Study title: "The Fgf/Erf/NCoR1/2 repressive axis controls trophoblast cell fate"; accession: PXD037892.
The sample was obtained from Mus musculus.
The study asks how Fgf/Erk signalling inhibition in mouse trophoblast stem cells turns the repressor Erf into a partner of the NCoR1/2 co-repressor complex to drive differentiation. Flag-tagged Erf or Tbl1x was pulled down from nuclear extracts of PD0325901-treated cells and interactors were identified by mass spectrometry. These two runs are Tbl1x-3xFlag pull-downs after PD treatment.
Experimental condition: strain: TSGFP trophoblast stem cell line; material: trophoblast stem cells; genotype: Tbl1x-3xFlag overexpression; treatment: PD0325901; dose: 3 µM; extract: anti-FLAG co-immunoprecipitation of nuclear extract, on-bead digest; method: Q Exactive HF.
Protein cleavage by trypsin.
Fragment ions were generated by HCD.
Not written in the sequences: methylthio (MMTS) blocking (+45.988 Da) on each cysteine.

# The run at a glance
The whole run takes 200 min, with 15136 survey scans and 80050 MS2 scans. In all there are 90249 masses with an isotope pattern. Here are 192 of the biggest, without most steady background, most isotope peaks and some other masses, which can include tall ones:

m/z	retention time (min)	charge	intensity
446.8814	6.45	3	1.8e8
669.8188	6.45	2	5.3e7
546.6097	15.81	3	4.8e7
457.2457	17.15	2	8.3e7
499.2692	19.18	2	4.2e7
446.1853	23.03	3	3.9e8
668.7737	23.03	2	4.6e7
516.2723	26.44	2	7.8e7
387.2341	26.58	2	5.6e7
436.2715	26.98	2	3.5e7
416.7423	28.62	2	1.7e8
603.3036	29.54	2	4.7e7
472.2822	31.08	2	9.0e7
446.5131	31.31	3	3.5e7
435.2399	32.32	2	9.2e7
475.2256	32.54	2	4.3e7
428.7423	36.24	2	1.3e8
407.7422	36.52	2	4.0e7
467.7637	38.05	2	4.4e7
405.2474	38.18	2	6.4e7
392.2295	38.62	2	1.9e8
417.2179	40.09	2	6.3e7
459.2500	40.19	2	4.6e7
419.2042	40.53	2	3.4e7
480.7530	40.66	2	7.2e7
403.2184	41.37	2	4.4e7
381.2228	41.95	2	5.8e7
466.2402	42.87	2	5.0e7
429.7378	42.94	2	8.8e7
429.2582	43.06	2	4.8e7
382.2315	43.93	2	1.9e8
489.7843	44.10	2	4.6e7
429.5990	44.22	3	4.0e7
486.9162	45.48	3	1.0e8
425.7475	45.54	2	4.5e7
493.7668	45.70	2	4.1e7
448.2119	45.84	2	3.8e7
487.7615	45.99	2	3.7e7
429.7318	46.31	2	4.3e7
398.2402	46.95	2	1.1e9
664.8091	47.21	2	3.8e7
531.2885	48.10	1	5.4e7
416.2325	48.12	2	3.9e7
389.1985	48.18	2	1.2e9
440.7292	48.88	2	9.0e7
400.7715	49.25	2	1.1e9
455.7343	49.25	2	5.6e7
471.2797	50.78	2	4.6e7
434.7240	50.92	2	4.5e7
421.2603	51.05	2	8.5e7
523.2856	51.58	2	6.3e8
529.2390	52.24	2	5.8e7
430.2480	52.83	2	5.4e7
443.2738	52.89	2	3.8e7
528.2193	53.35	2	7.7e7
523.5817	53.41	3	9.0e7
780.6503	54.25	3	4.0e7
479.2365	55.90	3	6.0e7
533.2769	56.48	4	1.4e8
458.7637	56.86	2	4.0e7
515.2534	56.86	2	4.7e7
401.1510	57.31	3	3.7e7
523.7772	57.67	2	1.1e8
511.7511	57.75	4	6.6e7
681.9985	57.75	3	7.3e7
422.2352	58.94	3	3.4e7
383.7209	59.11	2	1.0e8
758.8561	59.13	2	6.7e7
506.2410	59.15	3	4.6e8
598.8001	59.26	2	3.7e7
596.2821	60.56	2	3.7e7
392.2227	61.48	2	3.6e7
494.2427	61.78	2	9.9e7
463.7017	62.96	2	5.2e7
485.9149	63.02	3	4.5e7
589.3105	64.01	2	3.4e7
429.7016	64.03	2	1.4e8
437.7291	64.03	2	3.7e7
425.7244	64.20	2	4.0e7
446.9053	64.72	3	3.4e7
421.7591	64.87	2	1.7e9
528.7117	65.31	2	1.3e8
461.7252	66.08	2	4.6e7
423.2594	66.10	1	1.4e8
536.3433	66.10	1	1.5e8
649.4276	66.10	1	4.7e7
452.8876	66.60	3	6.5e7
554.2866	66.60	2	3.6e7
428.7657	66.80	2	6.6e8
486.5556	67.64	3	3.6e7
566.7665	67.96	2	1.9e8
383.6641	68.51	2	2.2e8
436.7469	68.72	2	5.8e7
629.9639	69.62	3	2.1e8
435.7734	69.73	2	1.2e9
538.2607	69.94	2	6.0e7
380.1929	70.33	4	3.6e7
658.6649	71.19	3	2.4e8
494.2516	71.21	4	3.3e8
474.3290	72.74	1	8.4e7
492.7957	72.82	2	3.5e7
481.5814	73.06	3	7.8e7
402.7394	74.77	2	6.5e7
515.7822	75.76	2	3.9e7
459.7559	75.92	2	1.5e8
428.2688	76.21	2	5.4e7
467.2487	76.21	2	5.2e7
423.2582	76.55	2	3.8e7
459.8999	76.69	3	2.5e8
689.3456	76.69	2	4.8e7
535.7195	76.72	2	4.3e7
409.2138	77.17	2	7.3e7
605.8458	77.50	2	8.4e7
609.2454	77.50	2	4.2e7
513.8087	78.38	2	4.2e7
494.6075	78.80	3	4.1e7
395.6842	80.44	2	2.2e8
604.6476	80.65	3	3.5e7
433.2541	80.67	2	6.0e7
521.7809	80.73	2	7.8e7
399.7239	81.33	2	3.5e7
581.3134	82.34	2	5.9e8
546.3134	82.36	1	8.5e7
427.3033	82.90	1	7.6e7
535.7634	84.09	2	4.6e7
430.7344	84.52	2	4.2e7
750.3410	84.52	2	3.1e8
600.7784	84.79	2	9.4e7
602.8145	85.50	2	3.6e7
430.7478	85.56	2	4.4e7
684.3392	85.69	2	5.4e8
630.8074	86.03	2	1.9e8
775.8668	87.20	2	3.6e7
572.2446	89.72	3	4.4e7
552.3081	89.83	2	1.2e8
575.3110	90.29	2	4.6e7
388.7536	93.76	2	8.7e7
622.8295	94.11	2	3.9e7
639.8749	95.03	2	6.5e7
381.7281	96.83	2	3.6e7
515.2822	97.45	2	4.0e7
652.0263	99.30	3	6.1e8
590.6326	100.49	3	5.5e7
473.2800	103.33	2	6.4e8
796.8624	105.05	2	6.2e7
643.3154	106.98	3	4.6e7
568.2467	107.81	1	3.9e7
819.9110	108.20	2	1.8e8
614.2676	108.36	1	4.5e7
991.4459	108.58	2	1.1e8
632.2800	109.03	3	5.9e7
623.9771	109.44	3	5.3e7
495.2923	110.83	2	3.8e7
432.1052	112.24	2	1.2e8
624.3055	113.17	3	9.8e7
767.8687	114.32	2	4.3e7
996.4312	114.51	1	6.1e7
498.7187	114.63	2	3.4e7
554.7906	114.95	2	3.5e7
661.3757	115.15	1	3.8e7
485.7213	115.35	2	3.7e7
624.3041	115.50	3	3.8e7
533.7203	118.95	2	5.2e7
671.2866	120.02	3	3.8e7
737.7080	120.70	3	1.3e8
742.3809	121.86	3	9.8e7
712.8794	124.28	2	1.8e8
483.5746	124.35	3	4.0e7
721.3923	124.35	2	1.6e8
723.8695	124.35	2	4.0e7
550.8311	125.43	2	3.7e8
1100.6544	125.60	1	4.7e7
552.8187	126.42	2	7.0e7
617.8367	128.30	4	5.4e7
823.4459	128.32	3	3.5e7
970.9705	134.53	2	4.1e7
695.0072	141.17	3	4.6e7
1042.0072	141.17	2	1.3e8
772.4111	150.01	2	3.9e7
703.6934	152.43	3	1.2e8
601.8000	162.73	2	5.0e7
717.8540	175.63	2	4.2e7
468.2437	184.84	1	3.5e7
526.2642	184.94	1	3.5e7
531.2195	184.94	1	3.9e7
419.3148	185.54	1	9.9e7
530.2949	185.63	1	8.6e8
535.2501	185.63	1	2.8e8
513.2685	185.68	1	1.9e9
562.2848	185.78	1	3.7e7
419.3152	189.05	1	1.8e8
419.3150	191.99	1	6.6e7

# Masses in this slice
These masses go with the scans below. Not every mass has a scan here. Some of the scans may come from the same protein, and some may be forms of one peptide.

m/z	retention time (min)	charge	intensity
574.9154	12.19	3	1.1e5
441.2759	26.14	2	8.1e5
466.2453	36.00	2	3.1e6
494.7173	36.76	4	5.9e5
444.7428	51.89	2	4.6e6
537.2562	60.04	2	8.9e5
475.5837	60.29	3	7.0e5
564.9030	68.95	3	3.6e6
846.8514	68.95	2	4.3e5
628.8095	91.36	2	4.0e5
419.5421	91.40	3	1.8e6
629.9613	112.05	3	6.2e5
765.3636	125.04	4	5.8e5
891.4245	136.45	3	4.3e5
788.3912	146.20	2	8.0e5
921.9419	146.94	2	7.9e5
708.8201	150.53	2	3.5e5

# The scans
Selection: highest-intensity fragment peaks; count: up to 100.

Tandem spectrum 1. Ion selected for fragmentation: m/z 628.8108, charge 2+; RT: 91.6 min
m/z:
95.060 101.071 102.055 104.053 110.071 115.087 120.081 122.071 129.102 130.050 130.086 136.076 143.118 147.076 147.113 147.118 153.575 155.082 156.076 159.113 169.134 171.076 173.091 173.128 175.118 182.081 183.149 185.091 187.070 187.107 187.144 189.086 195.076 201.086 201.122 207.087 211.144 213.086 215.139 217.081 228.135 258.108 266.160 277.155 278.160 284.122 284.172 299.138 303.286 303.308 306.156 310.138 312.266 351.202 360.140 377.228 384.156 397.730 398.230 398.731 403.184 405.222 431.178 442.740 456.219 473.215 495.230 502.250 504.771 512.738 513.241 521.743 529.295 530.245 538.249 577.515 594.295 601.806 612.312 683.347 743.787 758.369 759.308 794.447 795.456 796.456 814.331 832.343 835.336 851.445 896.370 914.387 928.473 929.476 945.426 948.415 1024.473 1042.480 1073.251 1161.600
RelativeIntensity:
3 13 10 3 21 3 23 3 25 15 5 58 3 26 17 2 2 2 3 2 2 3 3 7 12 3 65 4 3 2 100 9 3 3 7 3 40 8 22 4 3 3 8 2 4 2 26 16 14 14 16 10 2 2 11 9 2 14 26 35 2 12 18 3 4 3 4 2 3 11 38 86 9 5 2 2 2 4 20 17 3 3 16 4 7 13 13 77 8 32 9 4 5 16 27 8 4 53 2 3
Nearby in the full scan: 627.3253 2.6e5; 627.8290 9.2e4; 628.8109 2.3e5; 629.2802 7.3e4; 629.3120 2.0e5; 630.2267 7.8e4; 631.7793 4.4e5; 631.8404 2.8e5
Best candidate: TLPLCAVGGDHK [99%]
Source protein: Nucleoporin Nup37 (Nup37, Q9CWU9)
Marked peaks: 110.071 Imm-H, 129.102 y1-H2O, 130.086 y1-NH3, 147.113 y1, 183.149 internal LP-CO, 187.144 a2, 211.144 internal LP, 215.139 b2, 228.135 internal AVG, 266.160 y2-H2O, 284.172 y2, 360.140 internal PLC, 431.178 internal PLCA, 456.219 y4, 473.215 y9++, 495.230 y5-H2O, 512.738 y10-H2O++, 513.241 y5, 521.743 y10++, 530.245 internal PLCAV, 594.295 y6-H2O, 612.312 y6, 683.347 y7, 814.331 y8-H2O, 832.343 y8, 945.426 y9, 1024.473 y10-H2O, 1042.480 y10
Probably co-isolated: YYGINDPVADK, charge 2, m/z 627.80; its peaks: 384.156 b3, 529.295 y5, 758.369 y7, 928.473 y9

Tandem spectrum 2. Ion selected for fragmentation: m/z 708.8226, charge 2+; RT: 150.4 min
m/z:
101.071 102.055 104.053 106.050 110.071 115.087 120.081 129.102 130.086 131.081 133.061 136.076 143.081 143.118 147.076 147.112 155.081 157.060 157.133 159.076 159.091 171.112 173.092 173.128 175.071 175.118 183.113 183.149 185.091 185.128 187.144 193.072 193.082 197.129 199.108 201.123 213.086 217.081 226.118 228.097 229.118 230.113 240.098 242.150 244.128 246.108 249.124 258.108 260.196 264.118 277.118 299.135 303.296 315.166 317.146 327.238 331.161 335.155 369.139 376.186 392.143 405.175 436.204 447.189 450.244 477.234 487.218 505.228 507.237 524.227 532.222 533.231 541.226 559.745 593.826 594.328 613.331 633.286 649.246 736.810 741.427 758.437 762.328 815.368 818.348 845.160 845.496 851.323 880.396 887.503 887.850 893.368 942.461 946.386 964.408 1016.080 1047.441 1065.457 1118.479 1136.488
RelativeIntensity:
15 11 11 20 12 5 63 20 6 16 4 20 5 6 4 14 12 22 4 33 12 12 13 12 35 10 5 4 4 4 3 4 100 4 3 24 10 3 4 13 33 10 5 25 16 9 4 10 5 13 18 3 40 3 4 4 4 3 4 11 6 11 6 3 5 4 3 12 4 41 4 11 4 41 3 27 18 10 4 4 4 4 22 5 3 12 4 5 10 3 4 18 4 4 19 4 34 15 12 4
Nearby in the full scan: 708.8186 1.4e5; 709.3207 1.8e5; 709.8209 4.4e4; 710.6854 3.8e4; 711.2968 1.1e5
Best candidate: unassigned

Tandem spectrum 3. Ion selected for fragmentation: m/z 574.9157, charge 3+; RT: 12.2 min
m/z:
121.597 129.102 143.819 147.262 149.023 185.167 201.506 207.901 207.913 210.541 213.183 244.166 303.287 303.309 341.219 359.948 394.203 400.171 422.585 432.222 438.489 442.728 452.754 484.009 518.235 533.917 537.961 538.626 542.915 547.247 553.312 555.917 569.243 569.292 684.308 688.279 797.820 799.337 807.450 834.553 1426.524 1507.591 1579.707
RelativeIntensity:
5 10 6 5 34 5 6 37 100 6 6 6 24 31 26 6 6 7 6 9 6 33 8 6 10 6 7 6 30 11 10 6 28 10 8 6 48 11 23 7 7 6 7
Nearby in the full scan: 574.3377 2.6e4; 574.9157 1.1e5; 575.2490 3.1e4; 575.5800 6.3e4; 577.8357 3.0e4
Best candidate: KGEEEDHVDHDQER [90%]
Source protein: AP-3 complex subunit delta-1 (Ap3d1, O54774)
Marked peaks: 400.171 y6++, 432.222 y3, 518.235 y8++, 547.247 y4, 569.243 p-NH3+++, 684.308 y5, 688.279 b6, 797.820 y13++, 799.337 y6

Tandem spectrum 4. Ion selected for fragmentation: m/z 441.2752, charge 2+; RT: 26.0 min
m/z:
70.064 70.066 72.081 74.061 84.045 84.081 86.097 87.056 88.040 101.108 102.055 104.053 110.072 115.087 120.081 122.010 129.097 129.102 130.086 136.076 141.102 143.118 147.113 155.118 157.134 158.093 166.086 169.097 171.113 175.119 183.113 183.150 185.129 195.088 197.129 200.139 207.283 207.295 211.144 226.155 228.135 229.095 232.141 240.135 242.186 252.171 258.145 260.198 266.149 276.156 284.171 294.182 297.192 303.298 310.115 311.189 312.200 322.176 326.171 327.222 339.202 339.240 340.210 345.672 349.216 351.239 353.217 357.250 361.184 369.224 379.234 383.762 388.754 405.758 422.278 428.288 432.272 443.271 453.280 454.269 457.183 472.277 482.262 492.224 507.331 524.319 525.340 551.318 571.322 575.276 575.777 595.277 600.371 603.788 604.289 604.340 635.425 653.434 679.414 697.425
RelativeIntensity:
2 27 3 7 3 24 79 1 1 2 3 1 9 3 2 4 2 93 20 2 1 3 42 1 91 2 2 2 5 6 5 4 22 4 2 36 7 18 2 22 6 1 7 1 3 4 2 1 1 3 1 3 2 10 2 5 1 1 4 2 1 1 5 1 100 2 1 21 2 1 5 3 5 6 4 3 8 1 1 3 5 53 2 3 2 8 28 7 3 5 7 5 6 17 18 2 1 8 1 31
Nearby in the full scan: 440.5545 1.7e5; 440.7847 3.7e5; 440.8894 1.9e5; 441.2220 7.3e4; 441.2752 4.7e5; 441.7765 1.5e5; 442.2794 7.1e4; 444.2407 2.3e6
Best candidate: ALPKPVEK [98%]
Source protein: G2/mitotic-specific cyclin-B1 (Ccnb1, P24860)
Marked peaks: 70.066 Imm-P, 72.081 Imm-V, 84.045 Imm-E-H2O, 84.081 Imm-K-NH3, 86.097 Imm-L/I, 101.108 Imm-K, 102.055 Imm-E, 129.102 y1-H2O, 130.086 y1-NH3, 147.113 y1, 157.134 a2, 183.150 internal LP-CO, 185.129 b2, 197.129 b4-NH3++, 211.144 internal LP, 226.155 internal PK, 258.145 y2-H2O, 276.156 y2, 326.171 internal PVE, 339.240 internal LPK, 340.210 y6-H2O++, 349.216 y6++, 405.758 y7++, 422.278 internal PKPV, 432.272 p-H2O++, 454.269 y4-H2O, 472.277 y4, 507.331 b5, 551.318 internal PKPVE, 600.371 y5, 679.414 y6-H2O, 697.425 y6
Probably co-isolated: NLKPAPIK, charge 2, m/z 440.78; its peaks: 228.135 b2, 260.198 y2, 357.250 y3, 428.288 y4, 453.280 b4, 524.319 b5, 525.340 y5, 653.434 y6

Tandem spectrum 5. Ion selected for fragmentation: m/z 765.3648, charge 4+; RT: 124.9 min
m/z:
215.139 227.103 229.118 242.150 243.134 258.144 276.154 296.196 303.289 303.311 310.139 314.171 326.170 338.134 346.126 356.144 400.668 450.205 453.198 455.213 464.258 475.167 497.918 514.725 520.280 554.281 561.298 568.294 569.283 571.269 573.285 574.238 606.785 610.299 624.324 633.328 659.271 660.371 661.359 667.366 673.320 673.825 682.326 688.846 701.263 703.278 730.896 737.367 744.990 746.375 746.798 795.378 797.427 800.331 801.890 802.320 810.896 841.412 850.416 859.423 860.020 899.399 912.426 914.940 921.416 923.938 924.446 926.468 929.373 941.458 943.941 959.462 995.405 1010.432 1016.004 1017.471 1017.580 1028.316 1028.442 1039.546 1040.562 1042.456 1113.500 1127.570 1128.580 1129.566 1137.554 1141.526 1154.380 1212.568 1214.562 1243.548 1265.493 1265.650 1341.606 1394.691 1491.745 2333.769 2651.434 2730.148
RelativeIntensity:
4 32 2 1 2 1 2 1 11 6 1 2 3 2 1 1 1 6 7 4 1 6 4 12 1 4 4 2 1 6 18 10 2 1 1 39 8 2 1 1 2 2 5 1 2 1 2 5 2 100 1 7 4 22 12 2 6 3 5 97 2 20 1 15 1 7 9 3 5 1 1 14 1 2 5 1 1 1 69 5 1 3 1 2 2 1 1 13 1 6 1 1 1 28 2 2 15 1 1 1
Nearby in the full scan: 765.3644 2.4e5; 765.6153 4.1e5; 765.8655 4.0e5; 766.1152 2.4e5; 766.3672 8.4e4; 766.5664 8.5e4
Best candidate: VPVCEPEVELAEPEPEPELEHVREEK [70%] or PVVCEPEVELAEPEPEPELEHVREEK [30%]
The peaks leave doubt about the order of one residue pair.
Source protein: G2/mitotic-specific cyclin-B1 (Ccnb1, P24860), if the peptide is right
Marked peaks (best match): 215.139 internal EL-CO, 227.103 internal EP, 229.118 internal EV, 243.134 internal EL, 258.144 y2-H2O, 276.154 y2, 296.196 b3, 314.171 internal ELA, 326.170 internal PEV, 338.134 internal EPE-H2O, 346.126 internal PVC, 356.144 internal EPE, 453.198 internal EPEP, 455.213 internal EPEV, 475.167 internal PVCE, 497.918 y12+++, 520.280 y8++, 561.298 y4, 568.294 internal PEVEL, 573.285 y14+++, 574.238 b5, 624.324 y10-H2O++, 633.328 y10++, 660.371 y5, 688.846 y11-H2O++, 701.263 internal PVCEPE, 737.367 y12-H2O++, 746.375 y12++, 797.427 y6, 800.331 b7, 801.890 y13-H2O++, 810.896 y13++, 850.416 y14-H2O++, 859.423 y14++, 899.399 b8, 914.940 y15-H2O++, 923.938 y15++, 924.446 y15++ isotope, 926.468 y7, 959.462 y16++, 1010.432 b9-H2O, 1016.004 y17++, 1028.442 b9, 1039.546 y8, 1141.526 b10, 1212.568 b11, 1265.650 y10, 1341.606 b12, 1394.691 y11, 1491.745 y12

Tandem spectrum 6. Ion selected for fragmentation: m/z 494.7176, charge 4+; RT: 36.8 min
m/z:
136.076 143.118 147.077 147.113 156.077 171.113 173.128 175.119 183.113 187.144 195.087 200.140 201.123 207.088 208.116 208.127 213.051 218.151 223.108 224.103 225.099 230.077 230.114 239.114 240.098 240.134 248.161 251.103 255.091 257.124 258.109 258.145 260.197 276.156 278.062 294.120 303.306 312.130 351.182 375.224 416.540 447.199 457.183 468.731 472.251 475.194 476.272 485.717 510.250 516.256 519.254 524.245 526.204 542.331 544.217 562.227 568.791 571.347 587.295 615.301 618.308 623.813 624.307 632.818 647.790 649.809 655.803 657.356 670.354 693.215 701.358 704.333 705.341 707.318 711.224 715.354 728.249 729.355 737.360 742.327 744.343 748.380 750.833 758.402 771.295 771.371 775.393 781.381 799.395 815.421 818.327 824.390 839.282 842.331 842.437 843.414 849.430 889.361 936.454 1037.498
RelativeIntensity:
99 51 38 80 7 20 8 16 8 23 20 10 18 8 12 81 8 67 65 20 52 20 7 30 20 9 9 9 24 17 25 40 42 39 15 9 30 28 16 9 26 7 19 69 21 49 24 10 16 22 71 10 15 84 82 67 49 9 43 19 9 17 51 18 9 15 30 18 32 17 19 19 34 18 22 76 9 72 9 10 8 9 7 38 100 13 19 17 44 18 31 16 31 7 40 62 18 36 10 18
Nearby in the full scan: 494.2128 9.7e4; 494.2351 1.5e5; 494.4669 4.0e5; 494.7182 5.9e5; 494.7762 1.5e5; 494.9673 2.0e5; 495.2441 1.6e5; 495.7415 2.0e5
Best candidate: HSSYSCQVTHEGHTVEK at M+1 [99%]
Source protein: Anti-human Langerin 2G3 lambda chain (G0YP42)
Marked peaks: 136.076 Imm-Y, 147.113 y1, 207.088 b2-H2O, 225.099 b2, 258.145 y2-H2O, 276.156 y2, 294.120 b3-H2O, 312.130 b3, 375.224 y3, 447.199 a4, 457.183 b4-H2O, 468.731 y8++, 475.194 b4, 476.272 y4, 510.250 y9-H2O++, 519.254 y9++, 544.217 b5-H2O, 562.227 b5, 568.791 y10++, 623.813 y11-H2O++, 624.307 y11-NH3++, 632.818 y11++, 670.354 y6, 693.215 b6-H2O, 707.318 y12++, 711.224 b6, 742.327 y13-NH3++, 750.833 y13++, 781.381 y7-H2O, 799.395 y7, 839.282 b7, 936.454 y8, 1037.498 y9

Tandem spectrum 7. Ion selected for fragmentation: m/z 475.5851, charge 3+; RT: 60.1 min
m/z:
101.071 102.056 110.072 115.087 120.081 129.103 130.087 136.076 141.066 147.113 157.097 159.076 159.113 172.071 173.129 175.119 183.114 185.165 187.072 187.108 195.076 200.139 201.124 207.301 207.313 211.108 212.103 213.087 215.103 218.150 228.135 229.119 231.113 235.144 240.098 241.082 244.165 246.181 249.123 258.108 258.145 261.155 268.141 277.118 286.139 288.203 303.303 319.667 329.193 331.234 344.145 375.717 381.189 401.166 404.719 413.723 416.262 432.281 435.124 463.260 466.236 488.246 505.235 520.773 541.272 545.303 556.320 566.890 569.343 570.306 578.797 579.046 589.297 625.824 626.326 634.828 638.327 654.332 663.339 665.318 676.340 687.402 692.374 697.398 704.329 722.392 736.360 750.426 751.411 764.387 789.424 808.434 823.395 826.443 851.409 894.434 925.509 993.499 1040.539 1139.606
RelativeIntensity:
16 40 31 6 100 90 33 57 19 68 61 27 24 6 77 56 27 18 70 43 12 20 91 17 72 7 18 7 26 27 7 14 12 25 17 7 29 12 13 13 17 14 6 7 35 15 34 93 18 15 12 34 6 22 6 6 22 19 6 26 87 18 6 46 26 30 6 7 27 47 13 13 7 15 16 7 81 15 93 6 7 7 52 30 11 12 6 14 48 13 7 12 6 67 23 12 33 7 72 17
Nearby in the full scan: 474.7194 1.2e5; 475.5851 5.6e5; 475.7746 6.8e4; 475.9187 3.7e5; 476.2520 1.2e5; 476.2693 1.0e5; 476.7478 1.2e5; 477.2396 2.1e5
Best candidate: VGEVDVEQHTLAK [99%]
Source protein: G2/mitotic-specific cyclin-B1 (Ccnb1, P24860)
Marked peaks: 101.071 Imm-Q, 102.056 Imm-E, 110.072 Imm-H, 129.103 a2, 130.087 y1-NH3, 147.113 y1, 157.097 b2, 200.139 y2-H2O, 201.124 y2-NH3, 218.150 y2, 258.145 a3, 286.139 b3, 331.234 y3, 344.145 internal EVD, 401.166 internal GEVD, 404.719 y7-H2O++, 413.723 y7++, 432.281 y4, 463.260 y8++, 520.773 y9++, 569.343 y5, 570.306 y10++, 625.824 y11-H2O++, 626.326 y11-H2O++ isotope, 634.828 y11++, 654.332 y12-H2O++, 663.339 y12++, 697.398 y6, 808.434 y7-H2O, 826.443 y7, 925.509 y8, 1040.539 y9, 1139.606 y10

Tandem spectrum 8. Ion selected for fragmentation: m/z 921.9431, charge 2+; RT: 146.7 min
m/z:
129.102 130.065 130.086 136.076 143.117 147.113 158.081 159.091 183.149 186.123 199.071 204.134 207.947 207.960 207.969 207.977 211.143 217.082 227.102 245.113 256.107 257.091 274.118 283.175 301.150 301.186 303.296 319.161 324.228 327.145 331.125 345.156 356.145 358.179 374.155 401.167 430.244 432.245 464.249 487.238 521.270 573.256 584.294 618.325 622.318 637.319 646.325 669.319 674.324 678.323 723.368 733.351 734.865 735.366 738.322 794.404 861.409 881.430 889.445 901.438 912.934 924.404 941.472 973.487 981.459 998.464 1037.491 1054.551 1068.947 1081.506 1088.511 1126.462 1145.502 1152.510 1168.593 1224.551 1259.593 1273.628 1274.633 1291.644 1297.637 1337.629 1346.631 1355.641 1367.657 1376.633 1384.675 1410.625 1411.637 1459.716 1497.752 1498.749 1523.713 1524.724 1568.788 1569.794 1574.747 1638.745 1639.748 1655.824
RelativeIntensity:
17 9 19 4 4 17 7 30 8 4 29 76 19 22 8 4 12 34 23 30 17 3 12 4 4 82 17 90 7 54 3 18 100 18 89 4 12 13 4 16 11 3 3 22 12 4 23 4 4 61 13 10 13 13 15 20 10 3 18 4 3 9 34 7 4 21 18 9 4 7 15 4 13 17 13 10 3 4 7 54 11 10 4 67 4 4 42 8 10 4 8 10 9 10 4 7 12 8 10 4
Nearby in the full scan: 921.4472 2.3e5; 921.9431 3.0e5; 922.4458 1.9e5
Best candidate: WSAISENLFATTGYPGK at M+1 [90%]
Source protein: Nucleoporin Nup37 (Nup37, Q9CWU9)
Marked peaks: 129.102 y1-H2O, 130.086 y1-NH3, 136.076 Imm-Y, 147.113 y1, 159.091 Imm-W, 186.123 y2-H2O, 204.134 y2, 256.107 b2-H2O, 274.118 b2, 283.175 y3-H2O, 301.186 y3, 327.145 b3-H2O, 331.125 internal SEN, 345.156 b3, 464.249 y4, 521.270 y5, 622.318 y6, 723.368 y7, 794.404 y8, 901.438 b8, 912.934 p-NH3++, 941.472 y9, 1054.551 y10, 1168.593 y11, 1297.637 y12, 1367.657 y13-NH3, 1384.675 y13, 1497.752 y14, 1498.749 y14 isotope, 1523.713 b14-H2O, 1524.724 b14-H2O isotope, 1568.788 y15, 1569.794 y15 isotope, 1655.824 y16

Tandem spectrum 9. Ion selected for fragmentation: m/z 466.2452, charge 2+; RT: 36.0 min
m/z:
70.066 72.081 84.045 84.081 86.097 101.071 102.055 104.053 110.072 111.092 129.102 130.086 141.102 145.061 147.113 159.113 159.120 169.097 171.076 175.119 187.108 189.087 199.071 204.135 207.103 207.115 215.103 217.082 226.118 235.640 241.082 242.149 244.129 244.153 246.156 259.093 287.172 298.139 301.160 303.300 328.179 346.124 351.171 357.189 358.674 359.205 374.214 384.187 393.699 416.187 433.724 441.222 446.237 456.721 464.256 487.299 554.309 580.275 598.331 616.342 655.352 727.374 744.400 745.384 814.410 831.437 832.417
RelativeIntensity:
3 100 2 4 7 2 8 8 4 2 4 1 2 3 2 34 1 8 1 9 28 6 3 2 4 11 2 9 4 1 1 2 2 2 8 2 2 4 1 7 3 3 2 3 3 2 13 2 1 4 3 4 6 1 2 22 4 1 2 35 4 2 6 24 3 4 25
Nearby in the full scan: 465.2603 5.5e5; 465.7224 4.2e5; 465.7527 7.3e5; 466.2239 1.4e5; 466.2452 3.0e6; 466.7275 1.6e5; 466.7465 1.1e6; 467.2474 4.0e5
Best candidate: VSEELQAR [99%]
Source protein: G2/mitotic-specific cyclin-B1 (Ccnb1, P24860)
Marked peaks: 72.081 Imm-V, 84.045 Imm-E-H2O, 86.097 Imm-L/I, 101.071 Imm-Q, 102.055 Imm-E, 159.113 a2, 169.097 b2-H2O, 175.119 y1, 187.108 b2, 189.087 internal SE-CO, 199.071 internal SE-H2O, 217.082 internal SE, 235.640 y4-NH3++, 241.082 internal EE-H2O, 242.149 internal LQ, 244.153 y4++, 246.156 y2, 259.093 internal EE, 298.139 b3-H2O, 346.124 internal SEE, 357.189 y3-NH3, 374.214 y3, 487.299 y4, 598.331 y5-H2O, 616.342 y5, 727.374 y6-H2O, 745.384 y6, 814.410 y7-H2O, 832.417 y7

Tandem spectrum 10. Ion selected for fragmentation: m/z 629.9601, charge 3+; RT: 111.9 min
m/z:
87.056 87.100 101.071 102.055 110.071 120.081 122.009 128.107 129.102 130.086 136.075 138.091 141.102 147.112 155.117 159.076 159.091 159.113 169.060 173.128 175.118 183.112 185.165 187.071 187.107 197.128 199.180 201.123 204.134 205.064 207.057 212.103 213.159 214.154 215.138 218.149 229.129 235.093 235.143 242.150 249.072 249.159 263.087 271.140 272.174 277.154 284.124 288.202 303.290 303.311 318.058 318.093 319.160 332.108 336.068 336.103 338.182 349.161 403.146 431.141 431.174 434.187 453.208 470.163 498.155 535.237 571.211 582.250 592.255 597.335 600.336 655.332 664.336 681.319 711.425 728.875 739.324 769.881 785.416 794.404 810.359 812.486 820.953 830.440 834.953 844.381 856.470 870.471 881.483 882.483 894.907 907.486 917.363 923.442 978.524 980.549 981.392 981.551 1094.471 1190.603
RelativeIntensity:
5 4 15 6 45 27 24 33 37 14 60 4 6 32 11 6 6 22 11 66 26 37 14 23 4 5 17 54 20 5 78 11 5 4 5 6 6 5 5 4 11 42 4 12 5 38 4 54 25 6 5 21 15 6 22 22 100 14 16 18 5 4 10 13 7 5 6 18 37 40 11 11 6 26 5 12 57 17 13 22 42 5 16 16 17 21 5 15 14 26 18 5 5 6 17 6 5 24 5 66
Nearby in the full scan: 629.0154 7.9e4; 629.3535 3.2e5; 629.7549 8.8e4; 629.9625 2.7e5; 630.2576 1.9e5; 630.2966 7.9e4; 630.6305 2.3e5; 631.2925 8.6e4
Best candidate: VTCPNHPDAILVEDYR [99%]
Source protein: Transcription initiation factor IIB (Gtf2b, P62915)
Marked peaks: 87.056 Imm-N, 102.055 Imm-E, 110.071 Imm-H, 136.075 Imm-Y, 173.128 a2, 175.118 y1, 183.112 b2-H2O, 201.123 b2, 284.124 internal PDA, 332.108 b3-H2O, 338.182 y2, 349.161 internal PNH, 453.208 y3, 498.155 internal CPNH, 582.250 y4, 655.332 y11-H2O++, 664.336 y11++, 681.319 y5, 769.881 y13++, 794.404 y6, 844.381 y14++, 894.907 y15++, 907.486 y7, 978.524 y8, 981.392 b9, 1094.471 b10, 1190.603 y10

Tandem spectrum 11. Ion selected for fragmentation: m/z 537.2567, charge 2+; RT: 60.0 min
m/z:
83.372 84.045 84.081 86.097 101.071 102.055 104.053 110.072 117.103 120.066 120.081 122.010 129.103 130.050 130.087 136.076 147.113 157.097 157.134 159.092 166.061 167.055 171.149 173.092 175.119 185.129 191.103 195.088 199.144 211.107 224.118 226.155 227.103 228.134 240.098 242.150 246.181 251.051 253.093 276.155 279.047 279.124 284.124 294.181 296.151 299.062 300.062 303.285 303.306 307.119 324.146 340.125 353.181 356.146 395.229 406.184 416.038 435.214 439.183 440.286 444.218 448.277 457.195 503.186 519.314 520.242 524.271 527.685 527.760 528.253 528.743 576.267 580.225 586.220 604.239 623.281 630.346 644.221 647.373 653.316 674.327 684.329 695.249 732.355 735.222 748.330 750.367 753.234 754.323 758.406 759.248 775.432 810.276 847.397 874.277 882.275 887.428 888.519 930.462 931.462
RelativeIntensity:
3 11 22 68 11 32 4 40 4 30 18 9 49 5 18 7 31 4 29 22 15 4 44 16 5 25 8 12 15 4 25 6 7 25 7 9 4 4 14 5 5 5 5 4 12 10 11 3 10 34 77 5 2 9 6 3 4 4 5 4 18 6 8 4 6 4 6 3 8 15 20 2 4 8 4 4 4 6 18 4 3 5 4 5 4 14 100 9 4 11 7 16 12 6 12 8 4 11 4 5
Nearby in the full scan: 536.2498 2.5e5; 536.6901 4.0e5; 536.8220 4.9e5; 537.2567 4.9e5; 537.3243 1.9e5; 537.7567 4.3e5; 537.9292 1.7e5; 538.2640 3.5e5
Best candidate: WHPEETFK [99%]
Source protein: Nucleoporin Nup37 (Nup37, Q9CWU9)
Marked peaks: 84.045 Imm-E-H2O, 84.081 Imm-K-NH3, 102.055 Imm-E, 110.072 Imm-H, 120.081 Imm-F, 129.103 y1-H2O, 130.087 y1-NH3, 147.113 y1, 159.092 Imm-W, 294.181 y2, 296.151 a2, 324.146 b2, 356.146 internal PEE, 395.229 y3, 435.214 y7-H2O++, 444.218 y7++, 457.195 internal PEET, 524.271 y4, 528.253 p-H2O++, 528.743 p-NH3++, 653.316 y5, 732.355 y6-H2O, 750.367 y6, 887.428 y7

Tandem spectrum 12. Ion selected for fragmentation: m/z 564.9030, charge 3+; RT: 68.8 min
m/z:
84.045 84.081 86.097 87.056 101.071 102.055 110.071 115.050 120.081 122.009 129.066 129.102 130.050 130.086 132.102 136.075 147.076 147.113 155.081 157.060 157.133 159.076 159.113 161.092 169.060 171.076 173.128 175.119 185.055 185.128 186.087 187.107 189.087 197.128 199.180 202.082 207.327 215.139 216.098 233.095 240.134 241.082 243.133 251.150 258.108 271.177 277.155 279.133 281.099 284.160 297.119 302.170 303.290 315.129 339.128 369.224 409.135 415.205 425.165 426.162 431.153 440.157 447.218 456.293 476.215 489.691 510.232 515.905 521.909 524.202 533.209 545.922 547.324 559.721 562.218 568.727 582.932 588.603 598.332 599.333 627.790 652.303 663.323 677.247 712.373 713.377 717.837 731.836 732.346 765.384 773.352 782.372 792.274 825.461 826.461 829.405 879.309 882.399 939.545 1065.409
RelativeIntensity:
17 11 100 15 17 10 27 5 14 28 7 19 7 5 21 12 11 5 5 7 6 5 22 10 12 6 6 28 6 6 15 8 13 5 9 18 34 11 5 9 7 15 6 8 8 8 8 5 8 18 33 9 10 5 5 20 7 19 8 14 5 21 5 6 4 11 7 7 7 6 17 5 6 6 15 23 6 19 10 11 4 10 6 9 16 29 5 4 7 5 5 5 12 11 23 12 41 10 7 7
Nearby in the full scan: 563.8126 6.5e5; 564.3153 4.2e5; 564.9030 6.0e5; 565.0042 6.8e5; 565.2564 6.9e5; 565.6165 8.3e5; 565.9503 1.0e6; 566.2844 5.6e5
Best candidate: EGQELASVSDDHTCR [99%]
Source protein: Nucleoporin Nup37 (Nup37, Q9CWU9)
Marked peaks: 84.045 Imm-E-H2O, 86.097 Imm-L/I, 101.071 Imm-Q, 102.055 a1, 110.071 Imm-H, 159.076 a2, 169.060 b2-H2O, 175.119 y1, 297.119 b3-H2O, 315.129 b3, 339.128 y5++, 425.165 y3, 426.162 b4-H2O, 431.153 y7-H2O++, 440.157 y7++, 489.691 y8++, 524.202 y9-H2O++, 533.209 y9++, 559.721 y10-H2O++, 562.218 y4, 568.727 y10++, 677.247 y5, 792.274 y6, 879.309 y7, 1065.409 y9
Probably co-isolated: TSLLNTQPPR, charge 2, m/z 563.81; its peaks: 189.087 b2, 302.170 b3, 369.224 y3, 598.332 y5, 712.373 y6, 825.461 y7

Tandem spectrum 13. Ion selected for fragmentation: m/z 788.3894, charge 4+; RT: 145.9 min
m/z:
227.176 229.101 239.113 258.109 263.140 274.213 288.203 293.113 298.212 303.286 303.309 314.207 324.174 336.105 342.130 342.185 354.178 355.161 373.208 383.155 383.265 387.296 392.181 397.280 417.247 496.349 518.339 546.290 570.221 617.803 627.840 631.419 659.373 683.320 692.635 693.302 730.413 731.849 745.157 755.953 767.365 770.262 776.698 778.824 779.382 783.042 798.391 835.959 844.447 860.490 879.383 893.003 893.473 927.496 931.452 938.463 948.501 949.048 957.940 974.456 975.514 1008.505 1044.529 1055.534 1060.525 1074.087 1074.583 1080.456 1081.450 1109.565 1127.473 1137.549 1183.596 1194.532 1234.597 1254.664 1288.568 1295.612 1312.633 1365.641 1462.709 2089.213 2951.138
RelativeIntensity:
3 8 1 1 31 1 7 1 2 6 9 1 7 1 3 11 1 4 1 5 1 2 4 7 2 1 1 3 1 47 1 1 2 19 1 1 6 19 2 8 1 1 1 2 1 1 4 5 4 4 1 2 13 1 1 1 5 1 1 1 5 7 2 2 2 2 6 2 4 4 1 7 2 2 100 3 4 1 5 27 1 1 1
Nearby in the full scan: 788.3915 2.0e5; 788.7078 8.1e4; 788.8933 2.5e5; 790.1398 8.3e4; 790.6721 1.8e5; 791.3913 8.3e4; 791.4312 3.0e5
Best candidate: unidentified

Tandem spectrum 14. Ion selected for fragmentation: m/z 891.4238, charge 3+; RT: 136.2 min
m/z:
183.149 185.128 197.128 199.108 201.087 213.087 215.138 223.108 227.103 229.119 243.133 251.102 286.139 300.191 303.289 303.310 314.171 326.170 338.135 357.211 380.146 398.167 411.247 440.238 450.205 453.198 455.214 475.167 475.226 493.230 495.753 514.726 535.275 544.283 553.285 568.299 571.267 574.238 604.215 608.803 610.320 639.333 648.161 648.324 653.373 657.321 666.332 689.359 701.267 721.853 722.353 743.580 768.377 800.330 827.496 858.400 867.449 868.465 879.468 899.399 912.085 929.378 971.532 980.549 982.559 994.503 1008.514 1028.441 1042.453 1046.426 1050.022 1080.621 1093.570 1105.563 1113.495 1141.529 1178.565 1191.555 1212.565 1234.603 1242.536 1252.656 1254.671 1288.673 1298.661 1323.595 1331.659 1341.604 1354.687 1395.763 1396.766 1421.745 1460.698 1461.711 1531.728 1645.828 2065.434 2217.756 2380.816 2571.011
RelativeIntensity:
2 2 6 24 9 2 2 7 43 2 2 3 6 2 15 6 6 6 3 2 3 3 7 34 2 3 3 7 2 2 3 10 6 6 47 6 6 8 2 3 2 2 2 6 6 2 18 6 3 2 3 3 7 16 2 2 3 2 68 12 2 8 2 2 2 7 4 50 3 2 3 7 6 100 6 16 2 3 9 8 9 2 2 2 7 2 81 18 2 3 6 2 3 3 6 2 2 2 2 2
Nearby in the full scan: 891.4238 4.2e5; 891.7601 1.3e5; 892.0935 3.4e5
Best candidate: VPVCEPEVELAEPEPEPELEHVR [85%] or PVVCEPEVELAEPEPEPELEHVR [10%]
The peaks leave doubt about the order of one residue pair.
Source protein: G2/mitotic-specific cyclin-B1 (Ccnb1, P24860)
Marked peaks (best match): 185.128 internal LA, 197.128 b2, 199.108 internal EP-CO, 201.087 internal AE, 215.138 internal EL-CO, 227.103 internal EP, 229.119 internal EV, 243.133 internal EL, 314.171 internal ELA, 326.170 internal PEV, 411.247 y3, 440.238 y7++, 453.198 internal EPEP, 455.214 internal EPEV, 475.167 internal PVCE, 495.753 y8-H2O++, 544.283 y9-H2O++, 553.285 y9++, 568.299 internal PEVEL, 574.238 b5, 608.803 y10-H2O++, 639.333 internal PEVELA, 653.373 y5, 657.321 y11-H2O++, 666.332 y11++, 701.267 internal PVCEPE, 721.853 y12-H2O++, 722.353 y12-H2O++ isotope, 800.330 b7, 858.400 y22+++, 879.468 y7, 899.399 b8, 1008.514 y8, 1028.441 b9, 1050.022 y18++, 1105.563 y9, 1141.529 b10, 1212.565 b11, 1234.603 y10, 1323.595 b12-H2O, 1331.659 y11, 1341.604 b12, 1460.698 y12, 1461.711 y12 isotope, 1531.728 y13

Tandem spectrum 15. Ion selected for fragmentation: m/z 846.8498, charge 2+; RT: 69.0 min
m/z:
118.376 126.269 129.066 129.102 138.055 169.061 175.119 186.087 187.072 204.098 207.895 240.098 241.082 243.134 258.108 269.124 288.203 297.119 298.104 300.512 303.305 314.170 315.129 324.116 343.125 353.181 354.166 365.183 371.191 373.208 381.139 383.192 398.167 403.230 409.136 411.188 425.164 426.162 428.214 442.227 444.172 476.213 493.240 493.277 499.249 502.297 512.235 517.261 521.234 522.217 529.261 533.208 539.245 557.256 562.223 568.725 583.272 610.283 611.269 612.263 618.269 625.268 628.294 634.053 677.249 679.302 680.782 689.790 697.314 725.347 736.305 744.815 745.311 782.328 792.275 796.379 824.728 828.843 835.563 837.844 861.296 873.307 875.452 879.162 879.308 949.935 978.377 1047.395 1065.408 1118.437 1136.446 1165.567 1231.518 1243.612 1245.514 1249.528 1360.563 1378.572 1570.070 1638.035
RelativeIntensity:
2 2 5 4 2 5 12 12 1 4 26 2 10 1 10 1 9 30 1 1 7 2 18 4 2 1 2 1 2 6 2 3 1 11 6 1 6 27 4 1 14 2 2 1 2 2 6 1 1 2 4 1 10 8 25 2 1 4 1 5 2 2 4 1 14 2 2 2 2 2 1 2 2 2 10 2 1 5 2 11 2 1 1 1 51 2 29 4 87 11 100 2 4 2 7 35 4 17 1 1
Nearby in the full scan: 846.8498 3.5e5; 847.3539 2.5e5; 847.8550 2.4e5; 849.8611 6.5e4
The same neutral mass as scan 12, in a different charge state and at about the same time. The peaks in common include scan 12's y3, y4, y5, y6, y7, y9, y9++ and y10++.
Best candidate: EGQELASVSDDHTCR [99%]
Source protein: Nucleoporin Nup37 (Nup37, Q9CWU9)
Marked peaks: 169.061 b2-H2O, 175.119 y1, 186.087 internal GQ, 187.072 b2, 240.098 internal QE-H2O, 243.134 internal EL, 258.108 internal QE, 297.119 b3-H2O, 298.104 b3-NH3, 314.170 internal ELA, 315.129 b3, 324.116 y2, 353.181 internal QEL-H2O, 371.191 internal QEL, 425.164 y3, 426.162 b4-H2O, 428.214 internal GQEL, 442.227 internal QELA, 444.172 b4, 529.261 a5, 533.208 y9++, 539.245 b5-H2O, 557.256 b5, 562.223 y4, 568.725 y10++, 610.283 b6-H2O, 611.269 b6-NH3, 625.268 y11++, 628.294 b6, 677.249 y5, 680.782 y12-H2O++, 689.790 y12++, 697.314 b7-H2O, 744.815 y13-H2O++, 745.311 y13-NH3++, 782.328 y14++, 792.275 y6, 796.379 b8-H2O, 837.844 p-H2O++, 861.296 y7-H2O, 879.308 y7, 978.377 y8, 1047.395 y9-H2O, 1065.408 y9, 1118.437 y10-H2O, 1136.446 y10, 1231.518 y11-H2O, 1249.528 y11, 1360.563 y12-H2O, 1378.572 y12

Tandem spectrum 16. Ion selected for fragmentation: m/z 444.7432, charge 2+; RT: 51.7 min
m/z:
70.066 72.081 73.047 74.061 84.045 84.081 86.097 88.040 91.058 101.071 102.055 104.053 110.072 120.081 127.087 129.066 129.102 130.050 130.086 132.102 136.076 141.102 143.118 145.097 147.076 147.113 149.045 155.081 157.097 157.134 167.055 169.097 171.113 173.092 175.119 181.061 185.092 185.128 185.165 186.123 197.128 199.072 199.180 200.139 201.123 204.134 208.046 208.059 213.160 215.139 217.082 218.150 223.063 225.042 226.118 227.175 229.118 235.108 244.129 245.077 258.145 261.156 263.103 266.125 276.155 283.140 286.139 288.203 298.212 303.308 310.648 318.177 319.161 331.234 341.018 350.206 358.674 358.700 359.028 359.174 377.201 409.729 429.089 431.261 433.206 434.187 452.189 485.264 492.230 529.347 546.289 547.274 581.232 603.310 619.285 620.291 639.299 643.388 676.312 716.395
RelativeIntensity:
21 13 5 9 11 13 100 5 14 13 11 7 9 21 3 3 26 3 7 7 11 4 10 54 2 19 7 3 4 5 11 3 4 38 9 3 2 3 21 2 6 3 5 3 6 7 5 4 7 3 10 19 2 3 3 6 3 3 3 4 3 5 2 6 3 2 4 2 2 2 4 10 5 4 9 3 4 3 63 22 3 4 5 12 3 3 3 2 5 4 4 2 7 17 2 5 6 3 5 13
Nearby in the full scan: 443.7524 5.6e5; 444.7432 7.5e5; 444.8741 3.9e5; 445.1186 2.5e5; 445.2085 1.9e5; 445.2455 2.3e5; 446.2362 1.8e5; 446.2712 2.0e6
Best candidate: TALGDIGNK [99%]
Source protein: G2/mitotic-specific cyclin-B1 (Ccnb1, P24860)
Marked peaks: 74.061 a1, 84.081 Imm-K-NH3, 86.097 Imm-L/I, 88.040 Imm-D, 129.102 y1-H2O, 130.086 y1-NH3, 145.097 a2, 147.113 y1, 155.081 b2-H2O, 173.092 b2, 244.129 y2-NH3, 261.156 y2, 286.139 internal LGD, 318.177 y3, 358.700 y7++, 431.261 y4, 546.289 y5, 603.310 y6, 716.395 y7

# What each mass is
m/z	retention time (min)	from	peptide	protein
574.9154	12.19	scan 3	KGEEEDHVDHDQER	Ap3d1
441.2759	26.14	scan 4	ALPKPVEK	Ccnb1
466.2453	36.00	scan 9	VSEELQAR	Ccnb1
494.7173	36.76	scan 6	HSSYSCQVTHEGHTVEK at M+1	Anti-human Langerin 2G3 lambda chain (G0YP42)
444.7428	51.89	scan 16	TALGDIGNK	Ccnb1
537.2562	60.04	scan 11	WHPEETFK	Nup37
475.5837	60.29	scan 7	VGEVDVEQHTLAK	Ccnb1
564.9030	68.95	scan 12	EGQELASVSDDHTCR	Nup37
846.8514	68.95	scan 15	EGQELASVSDDHTCR	Nup37
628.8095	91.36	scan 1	TLPLCAVGGDHK	Nup37
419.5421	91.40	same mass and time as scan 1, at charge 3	TLPLCAVGGDHK	Nup37
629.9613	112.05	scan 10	VTCPNHPDAILVEDYR	Gtf2b
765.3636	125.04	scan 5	VPVCEPEVELAEPEPEPELEHVREEK (uncertain)	Ccnb1, if the peptide is right
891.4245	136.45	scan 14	VPVCEPEVELAEPEPEPELEHVR	Ccnb1
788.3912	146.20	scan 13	unassigned	-
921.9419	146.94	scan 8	WSAISENLFATTGYPGK at M+1	Nup37
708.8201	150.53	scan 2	unassigned	-

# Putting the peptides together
- Scans 1, 8, 11, 12 and 15: 4 peptides of Nucleoporin Nup37 (Nup37, Q9CWU9). These scans cover residues 136-150, 173-180, 259-275 and 307-318 of its 326 residues.
- Scans 4, 7, 9, 14 and 16: 5 peptides of G2/mitotic-specific cyclin-B1 (Ccnb1, P24860). These scans cover residues 43-59, 78-108 and 309-321 of its 430 residues. Scan 5 may belong here too.